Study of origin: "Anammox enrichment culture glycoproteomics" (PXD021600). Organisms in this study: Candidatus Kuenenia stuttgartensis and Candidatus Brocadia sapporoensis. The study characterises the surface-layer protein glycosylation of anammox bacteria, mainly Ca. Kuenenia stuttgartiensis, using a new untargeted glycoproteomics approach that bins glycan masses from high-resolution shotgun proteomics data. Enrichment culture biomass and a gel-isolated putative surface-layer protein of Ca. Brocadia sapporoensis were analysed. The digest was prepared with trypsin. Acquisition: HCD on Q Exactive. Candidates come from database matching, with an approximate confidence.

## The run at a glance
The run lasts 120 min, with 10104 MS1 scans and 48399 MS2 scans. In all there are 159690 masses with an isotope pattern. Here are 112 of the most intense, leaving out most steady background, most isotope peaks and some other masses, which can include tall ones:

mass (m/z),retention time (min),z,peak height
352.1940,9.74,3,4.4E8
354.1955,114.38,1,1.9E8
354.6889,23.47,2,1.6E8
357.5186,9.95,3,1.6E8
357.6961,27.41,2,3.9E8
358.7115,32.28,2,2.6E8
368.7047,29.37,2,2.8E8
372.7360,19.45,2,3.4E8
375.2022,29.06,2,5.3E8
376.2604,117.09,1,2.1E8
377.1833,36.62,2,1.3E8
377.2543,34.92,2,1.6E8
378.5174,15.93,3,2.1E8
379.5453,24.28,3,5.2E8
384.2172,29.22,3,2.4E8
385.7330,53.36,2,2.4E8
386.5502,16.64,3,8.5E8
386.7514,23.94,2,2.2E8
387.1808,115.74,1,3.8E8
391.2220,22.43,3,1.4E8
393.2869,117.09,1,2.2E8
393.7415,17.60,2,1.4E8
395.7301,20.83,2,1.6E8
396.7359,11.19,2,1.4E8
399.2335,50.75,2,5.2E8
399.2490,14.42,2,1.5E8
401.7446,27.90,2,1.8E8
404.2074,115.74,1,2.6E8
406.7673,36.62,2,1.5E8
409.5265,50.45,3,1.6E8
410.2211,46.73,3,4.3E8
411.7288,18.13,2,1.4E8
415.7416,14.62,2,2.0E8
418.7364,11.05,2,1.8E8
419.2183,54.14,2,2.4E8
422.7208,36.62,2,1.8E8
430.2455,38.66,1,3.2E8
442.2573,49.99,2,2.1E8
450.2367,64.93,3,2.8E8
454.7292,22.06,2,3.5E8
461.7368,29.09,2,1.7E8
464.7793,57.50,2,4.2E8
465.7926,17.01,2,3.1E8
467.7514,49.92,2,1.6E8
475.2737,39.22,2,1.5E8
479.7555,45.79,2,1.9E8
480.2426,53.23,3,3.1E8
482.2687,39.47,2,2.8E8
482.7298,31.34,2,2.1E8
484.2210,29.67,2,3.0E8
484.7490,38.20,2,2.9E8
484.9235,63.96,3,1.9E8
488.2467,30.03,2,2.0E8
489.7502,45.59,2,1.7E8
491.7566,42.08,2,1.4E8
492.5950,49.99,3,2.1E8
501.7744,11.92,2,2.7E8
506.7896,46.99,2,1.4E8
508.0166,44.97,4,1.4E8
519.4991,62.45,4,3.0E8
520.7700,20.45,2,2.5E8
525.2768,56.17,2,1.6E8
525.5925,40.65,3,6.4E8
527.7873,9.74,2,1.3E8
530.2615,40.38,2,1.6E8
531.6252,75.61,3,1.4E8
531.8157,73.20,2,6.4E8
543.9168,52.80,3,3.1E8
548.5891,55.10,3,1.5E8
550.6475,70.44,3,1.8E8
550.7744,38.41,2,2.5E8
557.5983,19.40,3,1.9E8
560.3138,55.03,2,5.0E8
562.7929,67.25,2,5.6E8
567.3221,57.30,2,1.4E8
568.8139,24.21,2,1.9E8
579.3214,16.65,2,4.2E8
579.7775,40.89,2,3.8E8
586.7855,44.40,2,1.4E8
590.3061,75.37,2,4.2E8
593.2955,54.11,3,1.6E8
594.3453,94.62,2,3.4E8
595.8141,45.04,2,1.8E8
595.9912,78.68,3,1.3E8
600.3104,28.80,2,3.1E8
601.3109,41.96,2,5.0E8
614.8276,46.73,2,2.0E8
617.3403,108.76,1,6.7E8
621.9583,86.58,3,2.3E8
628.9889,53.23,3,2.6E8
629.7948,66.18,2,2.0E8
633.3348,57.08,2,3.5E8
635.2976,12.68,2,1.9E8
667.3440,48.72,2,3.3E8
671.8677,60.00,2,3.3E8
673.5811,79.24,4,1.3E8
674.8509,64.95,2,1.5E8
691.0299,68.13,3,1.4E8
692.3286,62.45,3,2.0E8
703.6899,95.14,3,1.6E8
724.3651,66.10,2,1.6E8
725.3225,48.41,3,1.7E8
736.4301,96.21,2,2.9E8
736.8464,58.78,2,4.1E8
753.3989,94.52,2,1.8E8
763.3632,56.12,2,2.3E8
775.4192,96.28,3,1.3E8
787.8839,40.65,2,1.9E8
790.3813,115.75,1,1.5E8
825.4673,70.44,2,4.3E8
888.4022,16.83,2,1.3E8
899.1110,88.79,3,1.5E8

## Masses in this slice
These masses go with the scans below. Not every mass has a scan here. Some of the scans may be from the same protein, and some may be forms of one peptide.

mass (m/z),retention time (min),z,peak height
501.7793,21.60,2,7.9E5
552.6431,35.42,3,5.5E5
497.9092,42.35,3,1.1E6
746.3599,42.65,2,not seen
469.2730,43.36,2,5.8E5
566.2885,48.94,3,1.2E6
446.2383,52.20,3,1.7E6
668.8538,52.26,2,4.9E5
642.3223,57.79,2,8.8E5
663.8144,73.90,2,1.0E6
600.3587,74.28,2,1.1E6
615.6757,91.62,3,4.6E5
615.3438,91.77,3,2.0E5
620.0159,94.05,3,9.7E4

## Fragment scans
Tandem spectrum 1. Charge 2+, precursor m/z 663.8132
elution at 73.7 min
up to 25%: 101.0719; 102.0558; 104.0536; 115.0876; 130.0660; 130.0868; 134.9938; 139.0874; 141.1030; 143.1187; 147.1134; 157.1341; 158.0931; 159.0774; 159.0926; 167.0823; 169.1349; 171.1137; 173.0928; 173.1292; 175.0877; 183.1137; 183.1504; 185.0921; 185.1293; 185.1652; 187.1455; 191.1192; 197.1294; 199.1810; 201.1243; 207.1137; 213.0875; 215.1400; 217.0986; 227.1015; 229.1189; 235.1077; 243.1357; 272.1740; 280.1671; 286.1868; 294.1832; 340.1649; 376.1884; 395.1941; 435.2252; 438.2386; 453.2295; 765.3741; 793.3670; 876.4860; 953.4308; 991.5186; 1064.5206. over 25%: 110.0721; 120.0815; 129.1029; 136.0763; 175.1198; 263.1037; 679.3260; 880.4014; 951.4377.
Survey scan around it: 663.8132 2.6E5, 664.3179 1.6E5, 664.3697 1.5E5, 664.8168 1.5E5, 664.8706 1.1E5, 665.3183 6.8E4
Marked peaks:
| m/z | ion |
|---|---|
| 102.0558 | immonium E |
| 104.0536 | immonium M |
| 120.0815 | immonium F |
| 157.1341 | int(LA-CO) |
| 158.0931 | y1-NH3 |
| 159.0774 | int(AS) |
| 175.1198 | y1 |
| 185.1293 | int(LA) |
| 201.1243 | int(DL-CO) |
| 227.1015 | int(PE) |
| 229.1189 | int(DL) |
| 235.1077 | a2 |
| 263.1037 | b2 |
| 340.1649 | y5 2+ |
| 376.1884 | b3 |
| 453.2295 | y3 |
| 679.3260 | y5 |
| 793.3670 | y6 |
| 880.4014 | y7 |
| 951.4377 | y8 |
| 1064.5206 | y9 |
Sequence: FDLASNPEFMR
Confidence in the match: 99%
Source protein: UDP-glucose 6-dehydrogenase (tuaD, Q1Q302, Kuenenia stuttgartiensis)

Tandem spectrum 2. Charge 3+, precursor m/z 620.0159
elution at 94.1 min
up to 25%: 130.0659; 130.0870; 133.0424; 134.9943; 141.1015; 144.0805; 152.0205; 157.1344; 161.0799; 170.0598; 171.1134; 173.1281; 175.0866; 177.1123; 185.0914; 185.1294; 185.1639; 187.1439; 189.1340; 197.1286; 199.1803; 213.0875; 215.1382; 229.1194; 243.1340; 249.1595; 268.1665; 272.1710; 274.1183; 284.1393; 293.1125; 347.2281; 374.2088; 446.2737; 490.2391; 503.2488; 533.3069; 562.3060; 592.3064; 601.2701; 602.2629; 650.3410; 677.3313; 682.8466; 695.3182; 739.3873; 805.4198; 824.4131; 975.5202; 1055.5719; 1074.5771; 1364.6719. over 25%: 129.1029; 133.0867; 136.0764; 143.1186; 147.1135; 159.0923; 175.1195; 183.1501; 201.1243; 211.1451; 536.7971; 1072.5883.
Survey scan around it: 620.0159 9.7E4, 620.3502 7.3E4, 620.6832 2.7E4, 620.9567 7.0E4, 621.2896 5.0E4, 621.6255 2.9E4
Marked peaks:
| m/z | ion |
|---|---|
| 136.0764 | immonium Y |
| 143.1186 | a2 |
| 171.1134 | b2 |
| 175.1195 | y1 |
| 268.1665 | int(PGL) |
| 374.2088 | int(PIY) |
| 503.2488 | int(PIYE) |
| 536.7971 | y9 2+ |
| 562.3060 | y4 |
| 592.3064 | y10-H2O 2+ |
| 677.3313 | y5 |
| 682.8466 | y11 2+ |
| 739.3873 | y12 2+ |
| 805.4198 | y6 |
| 975.5202 | y8 |
| 1055.5719 | y9-NH3 |
| 1072.5883 | y9 |
| 1364.6719 | y11 |
Sequence: GIIPIYEPGLKDMLE(me)R
Confidence in the match: 80%
Source protein: UDP-glucose 6-dehydrogenase (tuaD, Q1Q302, Kuenenia stuttgartiensis), if the peptide is right

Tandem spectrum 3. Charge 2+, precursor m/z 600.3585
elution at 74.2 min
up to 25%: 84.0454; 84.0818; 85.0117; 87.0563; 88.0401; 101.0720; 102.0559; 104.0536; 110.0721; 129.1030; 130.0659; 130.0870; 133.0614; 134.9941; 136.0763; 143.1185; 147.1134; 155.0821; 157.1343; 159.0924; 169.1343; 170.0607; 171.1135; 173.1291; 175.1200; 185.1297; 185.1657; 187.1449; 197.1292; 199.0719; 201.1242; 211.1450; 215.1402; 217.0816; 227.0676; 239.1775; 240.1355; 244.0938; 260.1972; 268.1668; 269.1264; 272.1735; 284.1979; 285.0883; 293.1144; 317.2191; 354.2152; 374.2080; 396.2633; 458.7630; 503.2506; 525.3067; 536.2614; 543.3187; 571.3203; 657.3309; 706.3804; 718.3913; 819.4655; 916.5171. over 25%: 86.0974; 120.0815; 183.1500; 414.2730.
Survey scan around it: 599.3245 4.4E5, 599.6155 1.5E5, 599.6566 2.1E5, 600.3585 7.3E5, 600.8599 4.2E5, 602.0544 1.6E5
Marked peaks:
| m/z | ion |
|---|---|
| 84.0454 | immonium E-H2O |
| 84.0818 | immonium K-NH3 |
| 86.0974 | immonium L/I |
| 102.0559 | immonium E |
| 129.1030 | y1-H2O |
| 130.0870 | y1-NH3 |
| 136.0763 | immonium Y |
| 143.1185 | a2 |
| 147.1134 | y1 |
| 155.0821 | int(PG) |
| 171.1135 | b2 |
| 183.1500 | int(IP-CO) |
| 211.1450 | int(IP) |
| 260.1972 | y2 |
| 268.1668 | int(PGL) |
| 284.1979 | b3 |
| 293.1144 | int(YE) |
| 317.2191 | y3 |
| 374.2080 | int(PIY) |
| 396.2633 | y4-H2O |
| 414.2730 | y4 |
| 458.7630 | y8 2+ |
| 503.2506 | int(PIYE) |
| 525.3067 | y5-H2O |
| 543.3187 | y5 |
| 657.3309 | int(PIYEPG) |
| 706.3804 | y6 |
| 819.4655 | y7 |
| 916.5171 | y8 |
Sequence: GIIPIYEPGLK
Confidence in the match: 99%
Source protein: UDP-glucose 6-dehydrogenase (tuaD, Q1Q302, Kuenenia stuttgartiensis)

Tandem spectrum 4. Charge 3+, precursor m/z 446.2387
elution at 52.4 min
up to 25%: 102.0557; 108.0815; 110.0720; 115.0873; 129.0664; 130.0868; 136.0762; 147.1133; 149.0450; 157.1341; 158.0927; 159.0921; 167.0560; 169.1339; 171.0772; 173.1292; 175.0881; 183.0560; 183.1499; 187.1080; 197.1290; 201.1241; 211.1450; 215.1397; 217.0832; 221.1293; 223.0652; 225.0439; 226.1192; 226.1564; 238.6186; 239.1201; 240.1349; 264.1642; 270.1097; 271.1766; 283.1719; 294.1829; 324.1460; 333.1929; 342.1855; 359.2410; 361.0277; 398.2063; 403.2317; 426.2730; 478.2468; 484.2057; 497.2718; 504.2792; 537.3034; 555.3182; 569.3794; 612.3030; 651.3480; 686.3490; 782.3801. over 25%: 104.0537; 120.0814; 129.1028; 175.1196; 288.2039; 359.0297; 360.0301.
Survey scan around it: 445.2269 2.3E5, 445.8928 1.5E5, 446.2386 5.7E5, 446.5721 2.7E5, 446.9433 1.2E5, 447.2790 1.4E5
Marked peaks:
| m/z | ion |
|---|---|
| 104.0537 | immonium M |
| 120.0814 | immonium F |
| 158.0927 | y1-NH3 |
| 175.1196 | y1 |
| 217.0832 | b2 |
| 271.1766 | y2-NH3 |
| 288.2039 | y2 |
| 342.1855 | int(PIM) |
| 403.2317 | y3 |
| 504.2792 | y4 |
| 537.3034 | b5-H2O |
| 555.3182 | b5 |
| 651.3480 | y5 |
Sequence: TDKPIMFTDIR
Confidence in the match: 99%
Source protein: UDP-glucose 6-dehydrogenase (tuaD, Q1Q302, Kuenenia stuttgartiensis)

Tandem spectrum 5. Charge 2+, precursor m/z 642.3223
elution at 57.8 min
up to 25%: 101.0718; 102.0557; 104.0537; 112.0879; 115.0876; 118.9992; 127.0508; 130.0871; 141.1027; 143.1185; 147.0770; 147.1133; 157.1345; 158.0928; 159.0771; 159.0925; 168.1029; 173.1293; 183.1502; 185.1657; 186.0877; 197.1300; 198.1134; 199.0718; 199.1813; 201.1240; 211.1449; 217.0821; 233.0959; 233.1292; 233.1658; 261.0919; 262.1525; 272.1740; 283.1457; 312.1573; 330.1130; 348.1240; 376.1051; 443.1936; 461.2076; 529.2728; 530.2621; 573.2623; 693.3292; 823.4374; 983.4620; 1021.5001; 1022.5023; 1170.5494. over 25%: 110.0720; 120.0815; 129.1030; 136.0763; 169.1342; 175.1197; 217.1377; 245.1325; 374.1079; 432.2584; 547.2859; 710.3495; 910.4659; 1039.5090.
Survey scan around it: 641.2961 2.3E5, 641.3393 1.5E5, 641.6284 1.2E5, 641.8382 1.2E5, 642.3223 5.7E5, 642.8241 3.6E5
Marked peaks:
| m/z | ion |
|---|---|
| 102.0557 | immonium E |
| 104.0537 | immonium M |
| 112.0879 | immonium R-NH3 |
| 136.0763 | immonium Y |
| 158.0928 | y1-NH3 |
| 173.1293 | int(SI-CO) |
| 175.1197 | y1 |
| 199.0718 | int(ES-H2O) |
| 201.1240 | int(SI) |
| 217.0821 | int(ES) |
| 217.1377 | a2 |
| 233.0959 | int(ME-CO) |
| 245.1325 | b2 |
| 261.0919 | int(ME) |
| 262.1525 | y2 |
| 330.1130 | int(MES-H2O) |
| 348.1240 | int(MES) |
| 432.2584 | y4 |
| 443.1936 | b4-H2O |
| 461.2076 | b4 |
| 529.2728 | y5-H2O |
| 530.2621 | y5-NH3 |
| 547.2859 | y5 |
| 693.3292 | y6-NH3 |
| 710.3495 | y6 |
| 823.4374 | y7 |
| 910.4659 | y8 |
| 1021.5001 | y9-H2O |
| 1022.5023 | y9-H2O M+1 |
| 1039.5090 | y9 |
| 1170.5494 | y10 |
Sequence: IMESIYN(deam)GISR
Confidence in the match: 99%
Source protein: UDP-glucose 6-dehydrogenase (tuaD, Q1Q302, Kuenenia stuttgartiensis)

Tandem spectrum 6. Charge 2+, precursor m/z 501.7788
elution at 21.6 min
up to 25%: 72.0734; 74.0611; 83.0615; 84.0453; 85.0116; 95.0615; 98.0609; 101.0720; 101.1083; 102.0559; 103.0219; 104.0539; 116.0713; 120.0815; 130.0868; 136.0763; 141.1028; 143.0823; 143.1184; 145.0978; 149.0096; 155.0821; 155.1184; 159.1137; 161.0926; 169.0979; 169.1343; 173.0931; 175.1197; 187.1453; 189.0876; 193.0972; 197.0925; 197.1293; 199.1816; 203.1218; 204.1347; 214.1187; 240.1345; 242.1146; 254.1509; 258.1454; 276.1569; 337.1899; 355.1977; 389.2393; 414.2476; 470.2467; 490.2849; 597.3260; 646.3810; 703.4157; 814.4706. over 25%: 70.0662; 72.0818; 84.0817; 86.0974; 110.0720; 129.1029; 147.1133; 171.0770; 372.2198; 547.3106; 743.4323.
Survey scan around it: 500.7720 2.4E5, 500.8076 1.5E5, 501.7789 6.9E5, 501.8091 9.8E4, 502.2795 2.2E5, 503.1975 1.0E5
Marked peaks:
| m/z | ion |
|---|---|
| 70.0662 | immonium P |
| 72.0818 | immonium V |
| 74.0611 | immonium T |
| 84.0453 | immonium E-H2O |
| 84.0817 | immonium K-NH3 |
| 86.0974 | immonium L/I |
| 101.1083 | immonium K |
| 102.0559 | immonium E |
| 129.1029 | y1-H2O |
| 130.0868 | y1-NH3 |
| 141.1028 | int(AP-CO) |
| 145.0978 | int(TA-CO) |
| 147.1133 | y1 |
| 155.0821 | int(TA-H2O) |
| 161.0926 | a2 |
| 169.0979 | int(AP) |
| 169.1343 | int(PV-CO) |
| 171.0770 | b2-H2O |
| 173.0931 | int(TA) |
| 189.0876 | b2 |
| 197.1293 | int(PV) |
| 242.1146 | b3-H2O |
| 254.1509 | int(PVG) |
| 258.1454 | y2-H2O |
| 276.1569 | y2 |
| 355.1977 | int(PVGT) |
| 372.2198 | y7 2+ |
| 389.2393 | y3 |
| 490.2849 | y4 |
| 547.3106 | y5 |
| 597.3260 | int(PVGTLE) |
| 646.3810 | y6 |
| 743.4323 | y7 |
| 814.4706 | y8 |
Sequence: STAPVGTLEK
Confidence in the match: 99%
Source protein: UDP-glucose 6-dehydrogenase (tuaD, Q1Q302, Kuenenia stuttgartiensis)

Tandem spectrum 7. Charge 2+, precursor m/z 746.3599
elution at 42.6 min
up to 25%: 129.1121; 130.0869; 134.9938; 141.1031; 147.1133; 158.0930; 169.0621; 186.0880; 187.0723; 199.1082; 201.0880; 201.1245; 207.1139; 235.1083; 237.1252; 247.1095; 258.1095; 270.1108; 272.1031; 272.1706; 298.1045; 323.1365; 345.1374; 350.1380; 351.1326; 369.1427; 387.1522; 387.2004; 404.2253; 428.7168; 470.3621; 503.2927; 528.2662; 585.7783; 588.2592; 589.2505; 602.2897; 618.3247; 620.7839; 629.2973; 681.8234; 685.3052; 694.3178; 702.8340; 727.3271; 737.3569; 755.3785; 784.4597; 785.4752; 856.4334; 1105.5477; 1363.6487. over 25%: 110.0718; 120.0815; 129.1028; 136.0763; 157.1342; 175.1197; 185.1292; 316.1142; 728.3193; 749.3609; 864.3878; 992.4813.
Marked peaks:
| m/z | ion |
|---|---|
| 120.0815 | immonium F |
| 129.1121 | immonium R |
| 158.0930 | y1-NH3 |
| 169.0621 | b2-H2O |
| 175.1197 | y1 |
| 187.0723 | b2 |
| 258.1095 | int(GEA) |
| 298.1045 | b3-H2O |
| 316.1142 | b3 |
| 369.1427 | b4-H2O |
| 387.1522 | b4 |
| 387.2004 | y3 |
| 602.2897 | y5 |
| 737.3569 | precursor-H2O 2+ |
| 749.3609 | y6 |
| 864.3878 | y7 |
| 992.4813 | y8 |
Sequence: EGEAIKDFTNPDR
Confidence in the match: 99%
Source protein: UDP-glucose 6-dehydrogenase (tuaD, Q1Q302, Kuenenia stuttgartiensis)

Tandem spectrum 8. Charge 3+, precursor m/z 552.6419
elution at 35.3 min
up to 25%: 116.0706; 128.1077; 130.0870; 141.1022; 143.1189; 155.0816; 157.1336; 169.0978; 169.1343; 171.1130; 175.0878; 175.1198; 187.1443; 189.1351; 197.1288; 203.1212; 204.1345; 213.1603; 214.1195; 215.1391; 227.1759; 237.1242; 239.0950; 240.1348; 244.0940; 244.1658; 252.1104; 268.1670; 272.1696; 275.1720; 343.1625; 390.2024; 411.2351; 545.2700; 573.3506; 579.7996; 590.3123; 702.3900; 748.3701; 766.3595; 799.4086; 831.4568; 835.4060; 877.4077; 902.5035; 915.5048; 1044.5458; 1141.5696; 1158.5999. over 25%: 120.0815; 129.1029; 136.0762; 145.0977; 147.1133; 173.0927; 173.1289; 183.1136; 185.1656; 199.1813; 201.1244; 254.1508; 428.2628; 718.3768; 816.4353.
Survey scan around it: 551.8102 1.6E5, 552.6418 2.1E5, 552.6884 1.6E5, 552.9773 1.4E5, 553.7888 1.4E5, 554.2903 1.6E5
Marked peaks:
| m/z | ion |
|---|---|
| 175.1198 | y1 |
| 199.1813 | a2 |
| 227.1759 | b2 |
| 343.1625 | int(VNE) |
| 428.2628 | y3-NH3 |
| 573.3506 | y4 |
| 579.7996 | y9 2+ |
| 702.3900 | y5 |
| 799.4086 | y6-NH3 |
| 816.4353 | y6 |
| 915.5048 | y7 |
| 1044.5458 | y8 |
| 1141.5696 | y9-NH3 |
| 1158.5999 | y9 |
Sequence: ILTAVNEVNEQQK(me)R
Confidence in the match: 70%
Close rivals: ILTAVNEVNEQQKR(me) 15%
Same sequence; the site is what is uncertain.
Source protein: UDP-glucose 6-dehydrogenase (tuaD, Q1Q302, Kuenenia stuttgartiensis)

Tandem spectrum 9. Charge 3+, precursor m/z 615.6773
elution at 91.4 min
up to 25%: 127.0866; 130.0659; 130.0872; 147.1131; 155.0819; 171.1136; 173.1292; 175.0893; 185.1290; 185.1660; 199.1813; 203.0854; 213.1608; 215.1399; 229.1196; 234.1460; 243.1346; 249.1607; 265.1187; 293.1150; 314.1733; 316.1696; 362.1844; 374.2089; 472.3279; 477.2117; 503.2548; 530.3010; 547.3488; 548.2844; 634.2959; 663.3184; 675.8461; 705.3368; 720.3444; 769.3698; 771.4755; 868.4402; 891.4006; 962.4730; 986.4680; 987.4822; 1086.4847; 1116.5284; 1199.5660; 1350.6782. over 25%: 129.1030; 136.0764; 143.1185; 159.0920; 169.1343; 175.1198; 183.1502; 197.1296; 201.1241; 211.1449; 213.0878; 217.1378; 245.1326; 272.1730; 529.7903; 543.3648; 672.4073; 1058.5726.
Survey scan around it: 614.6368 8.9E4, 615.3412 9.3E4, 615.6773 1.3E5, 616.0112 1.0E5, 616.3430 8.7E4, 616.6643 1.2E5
Marked peaks:
| m/z | ion |
|---|---|
| 136.0764 | immonium Y |
| 143.1185 | a2 |
| 171.1136 | b2 |
| 175.1198 | y1 |
| 374.2089 | int(PIY) |
| 503.2548 | int(PIYE) |
| 529.7903 | y9 2+ |
| 548.2844 | y4 |
| 663.3184 | y5 |
| 675.8461 | y11 2+ |
| 1058.5726 | y9 |
| 1350.6782 | y11 |
Sequence: GIIPIYEPGLKDMLER via the M+1 peak
Confidence in the match: 85%
Source protein: UDP-glucose 6-dehydrogenase (tuaD, Q1Q302, Kuenenia stuttgartiensis)

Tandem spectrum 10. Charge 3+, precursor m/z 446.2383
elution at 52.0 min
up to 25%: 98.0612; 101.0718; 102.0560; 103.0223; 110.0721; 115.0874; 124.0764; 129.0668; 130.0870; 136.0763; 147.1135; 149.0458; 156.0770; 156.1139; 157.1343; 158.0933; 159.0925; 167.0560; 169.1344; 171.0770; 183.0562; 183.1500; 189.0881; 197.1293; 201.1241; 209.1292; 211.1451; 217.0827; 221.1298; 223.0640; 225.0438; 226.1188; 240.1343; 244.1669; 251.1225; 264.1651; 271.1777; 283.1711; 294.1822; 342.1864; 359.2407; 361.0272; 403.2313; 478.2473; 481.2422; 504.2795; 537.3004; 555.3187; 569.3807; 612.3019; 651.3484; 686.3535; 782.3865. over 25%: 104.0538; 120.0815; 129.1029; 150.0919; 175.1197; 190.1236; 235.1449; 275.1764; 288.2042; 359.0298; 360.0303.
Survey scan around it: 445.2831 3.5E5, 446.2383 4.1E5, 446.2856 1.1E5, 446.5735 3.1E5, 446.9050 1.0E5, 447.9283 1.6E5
The same precursor as scan 4 and at about the same time. The peaks in common include scan 4's b2, b5, y1, y2, y3, y4 and y5.
Marked peaks:
| m/z | ion |
|---|---|
| 104.0538 | immonium M |
| 120.0815 | immonium F |
| 158.0933 | y1-NH3 |
| 175.1197 | y1 |
| 189.0881 | a2 |
| 217.0827 | b2 |
| 271.1777 | y2-NH3 |
| 288.2042 | y2 |
| 342.1864 | int(PIM) |
| 403.2313 | y3 |
| 504.2795 | y4 |
| 537.3004 | b5-H2O |
| 555.3187 | b5 |
| 651.3484 | y5 |
| 686.3535 | b6 |
| 782.3865 | y6 |
Sequence: TDKPIMFTDIR
Confidence in the match: 99%
Source protein: UDP-glucose 6-dehydrogenase (tuaD, Q1Q302, Kuenenia stuttgartiensis)

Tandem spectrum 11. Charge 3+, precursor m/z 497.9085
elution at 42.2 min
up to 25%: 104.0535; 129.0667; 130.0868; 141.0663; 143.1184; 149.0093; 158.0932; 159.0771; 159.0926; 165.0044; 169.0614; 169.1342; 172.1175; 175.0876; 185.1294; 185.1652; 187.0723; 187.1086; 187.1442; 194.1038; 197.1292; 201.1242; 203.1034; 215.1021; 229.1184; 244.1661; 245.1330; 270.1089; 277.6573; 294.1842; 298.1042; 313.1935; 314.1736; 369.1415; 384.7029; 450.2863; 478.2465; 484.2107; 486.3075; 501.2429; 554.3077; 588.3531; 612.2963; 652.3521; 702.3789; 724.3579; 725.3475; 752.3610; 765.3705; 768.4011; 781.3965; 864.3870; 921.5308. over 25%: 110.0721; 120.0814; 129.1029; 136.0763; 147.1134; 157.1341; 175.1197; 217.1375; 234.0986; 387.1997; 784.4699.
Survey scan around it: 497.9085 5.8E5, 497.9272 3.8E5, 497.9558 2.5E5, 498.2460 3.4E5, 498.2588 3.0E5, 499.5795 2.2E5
Same neutral mass as scan 7, at another charge and at about the same time. Recurring here: scan 7's b2, y1, y3 and y7.
Marked peaks:
| m/z | ion |
|---|---|
| 120.0814 | immonium F |
| 158.0932 | y1-NH3 |
| 159.0771 | a2 |
| 169.0614 | b2-H2O |
| 175.1197 | y1 |
| 187.0723 | b2 |
| 194.1038 | y3 2+ |
| 298.1042 | b3-H2O |
| 314.1736 | int(EAI) |
| 369.1415 | b4-H2O |
| 387.1997 | y3 |
| 501.2429 | y4 |
| 725.3475 | b7-H2O |
| 864.3870 | y7 |
Sequence: EGEAIKDFTNPDR
Confidence in the match: 90%
Source protein: UDP-glucose 6-dehydrogenase (tuaD, Q1Q302, Kuenenia stuttgartiensis)

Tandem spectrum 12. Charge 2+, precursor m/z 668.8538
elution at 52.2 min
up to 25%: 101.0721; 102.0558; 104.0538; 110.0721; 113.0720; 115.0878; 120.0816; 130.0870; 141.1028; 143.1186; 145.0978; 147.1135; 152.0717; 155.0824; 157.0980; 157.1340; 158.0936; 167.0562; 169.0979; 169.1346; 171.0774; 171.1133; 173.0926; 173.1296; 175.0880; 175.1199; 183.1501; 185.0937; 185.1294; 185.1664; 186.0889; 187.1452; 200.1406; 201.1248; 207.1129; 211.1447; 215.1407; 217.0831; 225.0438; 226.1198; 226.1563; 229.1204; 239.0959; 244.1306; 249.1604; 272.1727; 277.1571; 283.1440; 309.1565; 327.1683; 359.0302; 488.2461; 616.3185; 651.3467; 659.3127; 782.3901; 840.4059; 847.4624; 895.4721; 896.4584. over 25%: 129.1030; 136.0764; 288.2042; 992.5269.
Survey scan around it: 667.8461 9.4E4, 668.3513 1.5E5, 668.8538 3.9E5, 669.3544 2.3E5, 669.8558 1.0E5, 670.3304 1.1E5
Same neutral mass as scan 10, in a different charge state and at about the same time. Shared peaks include scan 10's b2, y1, y2, y5 and y6.
Marked peaks:
| m/z | ion |
|---|---|
| 104.0538 | immonium M |
| 120.0816 | immonium F |
| 158.0936 | y1-NH3 |
| 175.1199 | y1 |
| 217.0831 | b2 |
| 288.2042 | y2 |
| 327.1683 | b3-H2O |
| 651.3467 | y5 |
| 782.3901 | y6 |
| 895.4721 | y7 |
| 992.5269 | y8 |
Sequence: TDKPIMFTDIR
Confidence in the match: 99%
Source protein: UDP-glucose 6-dehydrogenase (tuaD, Q1Q302, Kuenenia stuttgartiensis)

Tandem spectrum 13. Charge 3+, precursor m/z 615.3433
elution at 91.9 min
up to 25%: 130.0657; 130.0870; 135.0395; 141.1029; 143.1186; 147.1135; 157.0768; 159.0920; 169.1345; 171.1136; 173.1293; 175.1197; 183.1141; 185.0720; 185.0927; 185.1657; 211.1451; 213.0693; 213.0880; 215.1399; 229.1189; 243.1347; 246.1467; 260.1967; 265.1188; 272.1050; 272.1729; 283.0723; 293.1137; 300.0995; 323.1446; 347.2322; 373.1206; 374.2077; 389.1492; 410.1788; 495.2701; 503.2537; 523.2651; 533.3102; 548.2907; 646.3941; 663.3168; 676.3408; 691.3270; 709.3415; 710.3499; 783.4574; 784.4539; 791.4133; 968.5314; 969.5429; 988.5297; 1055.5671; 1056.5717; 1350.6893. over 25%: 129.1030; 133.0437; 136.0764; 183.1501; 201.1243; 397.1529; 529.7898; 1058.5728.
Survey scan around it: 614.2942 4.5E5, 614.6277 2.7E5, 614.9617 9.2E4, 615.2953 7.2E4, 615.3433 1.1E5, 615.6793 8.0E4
Compared with scan 3, the neutral mass is about 644.31 Da heavier. Recurring here: scan 3's b2. Shifted by that mass: scan 3's y1 to 791.4133 (y6 here), y4 to 1058.5728 (y9 here), y6 to 1350.6893 (y11 here).
Marked peaks:
| m/z | ion |
|---|---|
| 136.0764 | immonium Y |
| 143.1186 | a2 |
| 171.1136 | b2 |
| 175.1197 | y1 |
| 529.7898 | y9 2+ |
| 548.2907 | y4 |
| 663.3168 | y5 |
| 791.4133 | y6 |
| 1058.5728 | y9 |
| 1350.6893 | y11 |
Sequence: GIIPIYEPGLKDMLER
Confidence in the match: 90%
Source protein: UDP-glucose 6-dehydrogenase (tuaD, Q1Q302, Kuenenia stuttgartiensis)

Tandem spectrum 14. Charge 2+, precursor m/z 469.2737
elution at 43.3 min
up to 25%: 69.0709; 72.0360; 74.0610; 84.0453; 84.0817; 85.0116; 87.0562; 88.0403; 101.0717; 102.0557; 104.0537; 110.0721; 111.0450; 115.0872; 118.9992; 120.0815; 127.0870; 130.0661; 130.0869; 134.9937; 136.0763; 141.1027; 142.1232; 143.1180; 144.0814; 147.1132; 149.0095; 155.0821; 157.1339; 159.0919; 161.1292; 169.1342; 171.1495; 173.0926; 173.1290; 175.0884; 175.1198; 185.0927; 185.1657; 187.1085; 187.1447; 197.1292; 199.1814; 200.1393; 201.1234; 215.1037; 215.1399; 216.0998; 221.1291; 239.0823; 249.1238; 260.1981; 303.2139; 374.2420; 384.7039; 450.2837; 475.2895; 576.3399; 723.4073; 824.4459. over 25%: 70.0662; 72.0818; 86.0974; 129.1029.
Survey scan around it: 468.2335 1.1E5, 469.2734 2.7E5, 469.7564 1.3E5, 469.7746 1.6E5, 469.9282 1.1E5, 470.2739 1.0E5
Marked peaks:
| m/z | ion |
|---|---|
| 74.0610 | immonium T |
| 84.0817 | immonium K-NH3 |
| 86.0974 | immonium L/I |
| 87.0562 | immonium N |
| 120.0815 | immonium F |
| 129.1029 | y1-H2O |
| 130.0869 | y1-NH3 |
| 147.1132 | y1 |
| 187.1447 | a2 |
| 197.1292 | b2-H2O |
| 215.1399 | b2 |
| 260.1981 | y2 |
| 374.2420 | y3 |
| 475.2895 | y4 |
| 576.3399 | y5 |
| 723.4073 | y6 |
Sequence: ITFTTNIK
Confidence in the match: 99%
Source protein: UDP-glucose 6-dehydrogenase (tuaD, Q1Q302, Kuenenia stuttgartiensis)

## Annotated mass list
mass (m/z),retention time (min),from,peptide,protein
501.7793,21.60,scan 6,STAPVGTLEK,tuaD
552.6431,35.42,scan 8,ILTAVNEVNEQQK(me)R (site uncertain),tuaD
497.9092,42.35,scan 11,EGEAIKDFTNPDR,tuaD
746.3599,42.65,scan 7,EGEAIKDFTNPDR,tuaD
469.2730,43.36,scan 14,ITFTTNIK,tuaD
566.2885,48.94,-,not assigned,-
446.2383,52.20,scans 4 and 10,TDKPIMFTDIR,tuaD
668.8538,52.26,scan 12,TDKPIMFTDIR,tuaD
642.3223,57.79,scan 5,IMESIYN(deam)GISR,tuaD
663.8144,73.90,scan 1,FDLASNPEFMR,tuaD
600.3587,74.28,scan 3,GIIPIYEPGLK,tuaD
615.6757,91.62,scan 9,GIIPIYEPGLKDMLER via the M+1 peak,tuaD
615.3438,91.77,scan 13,GIIPIYEPGLKDMLER,tuaD
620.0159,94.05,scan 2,GIIPIYEPGLKDMLE(me)R (uncertain),"tuaD, if the peptide is right"

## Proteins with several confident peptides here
- Scans 1, 3, 4, 5, 6, 7, 8, 9, 10, 11, 12, 13 and 14: 9 peptides of UDP-glucose 6-dehydrogenase (tuaD, Q1Q302, Kuenenia stuttgartiensis). These scans cover residues 42-57, 64-71, 120-129, 144-167, 180-201 and 284-297 of its 432 residues. Scan 2 may belong here too.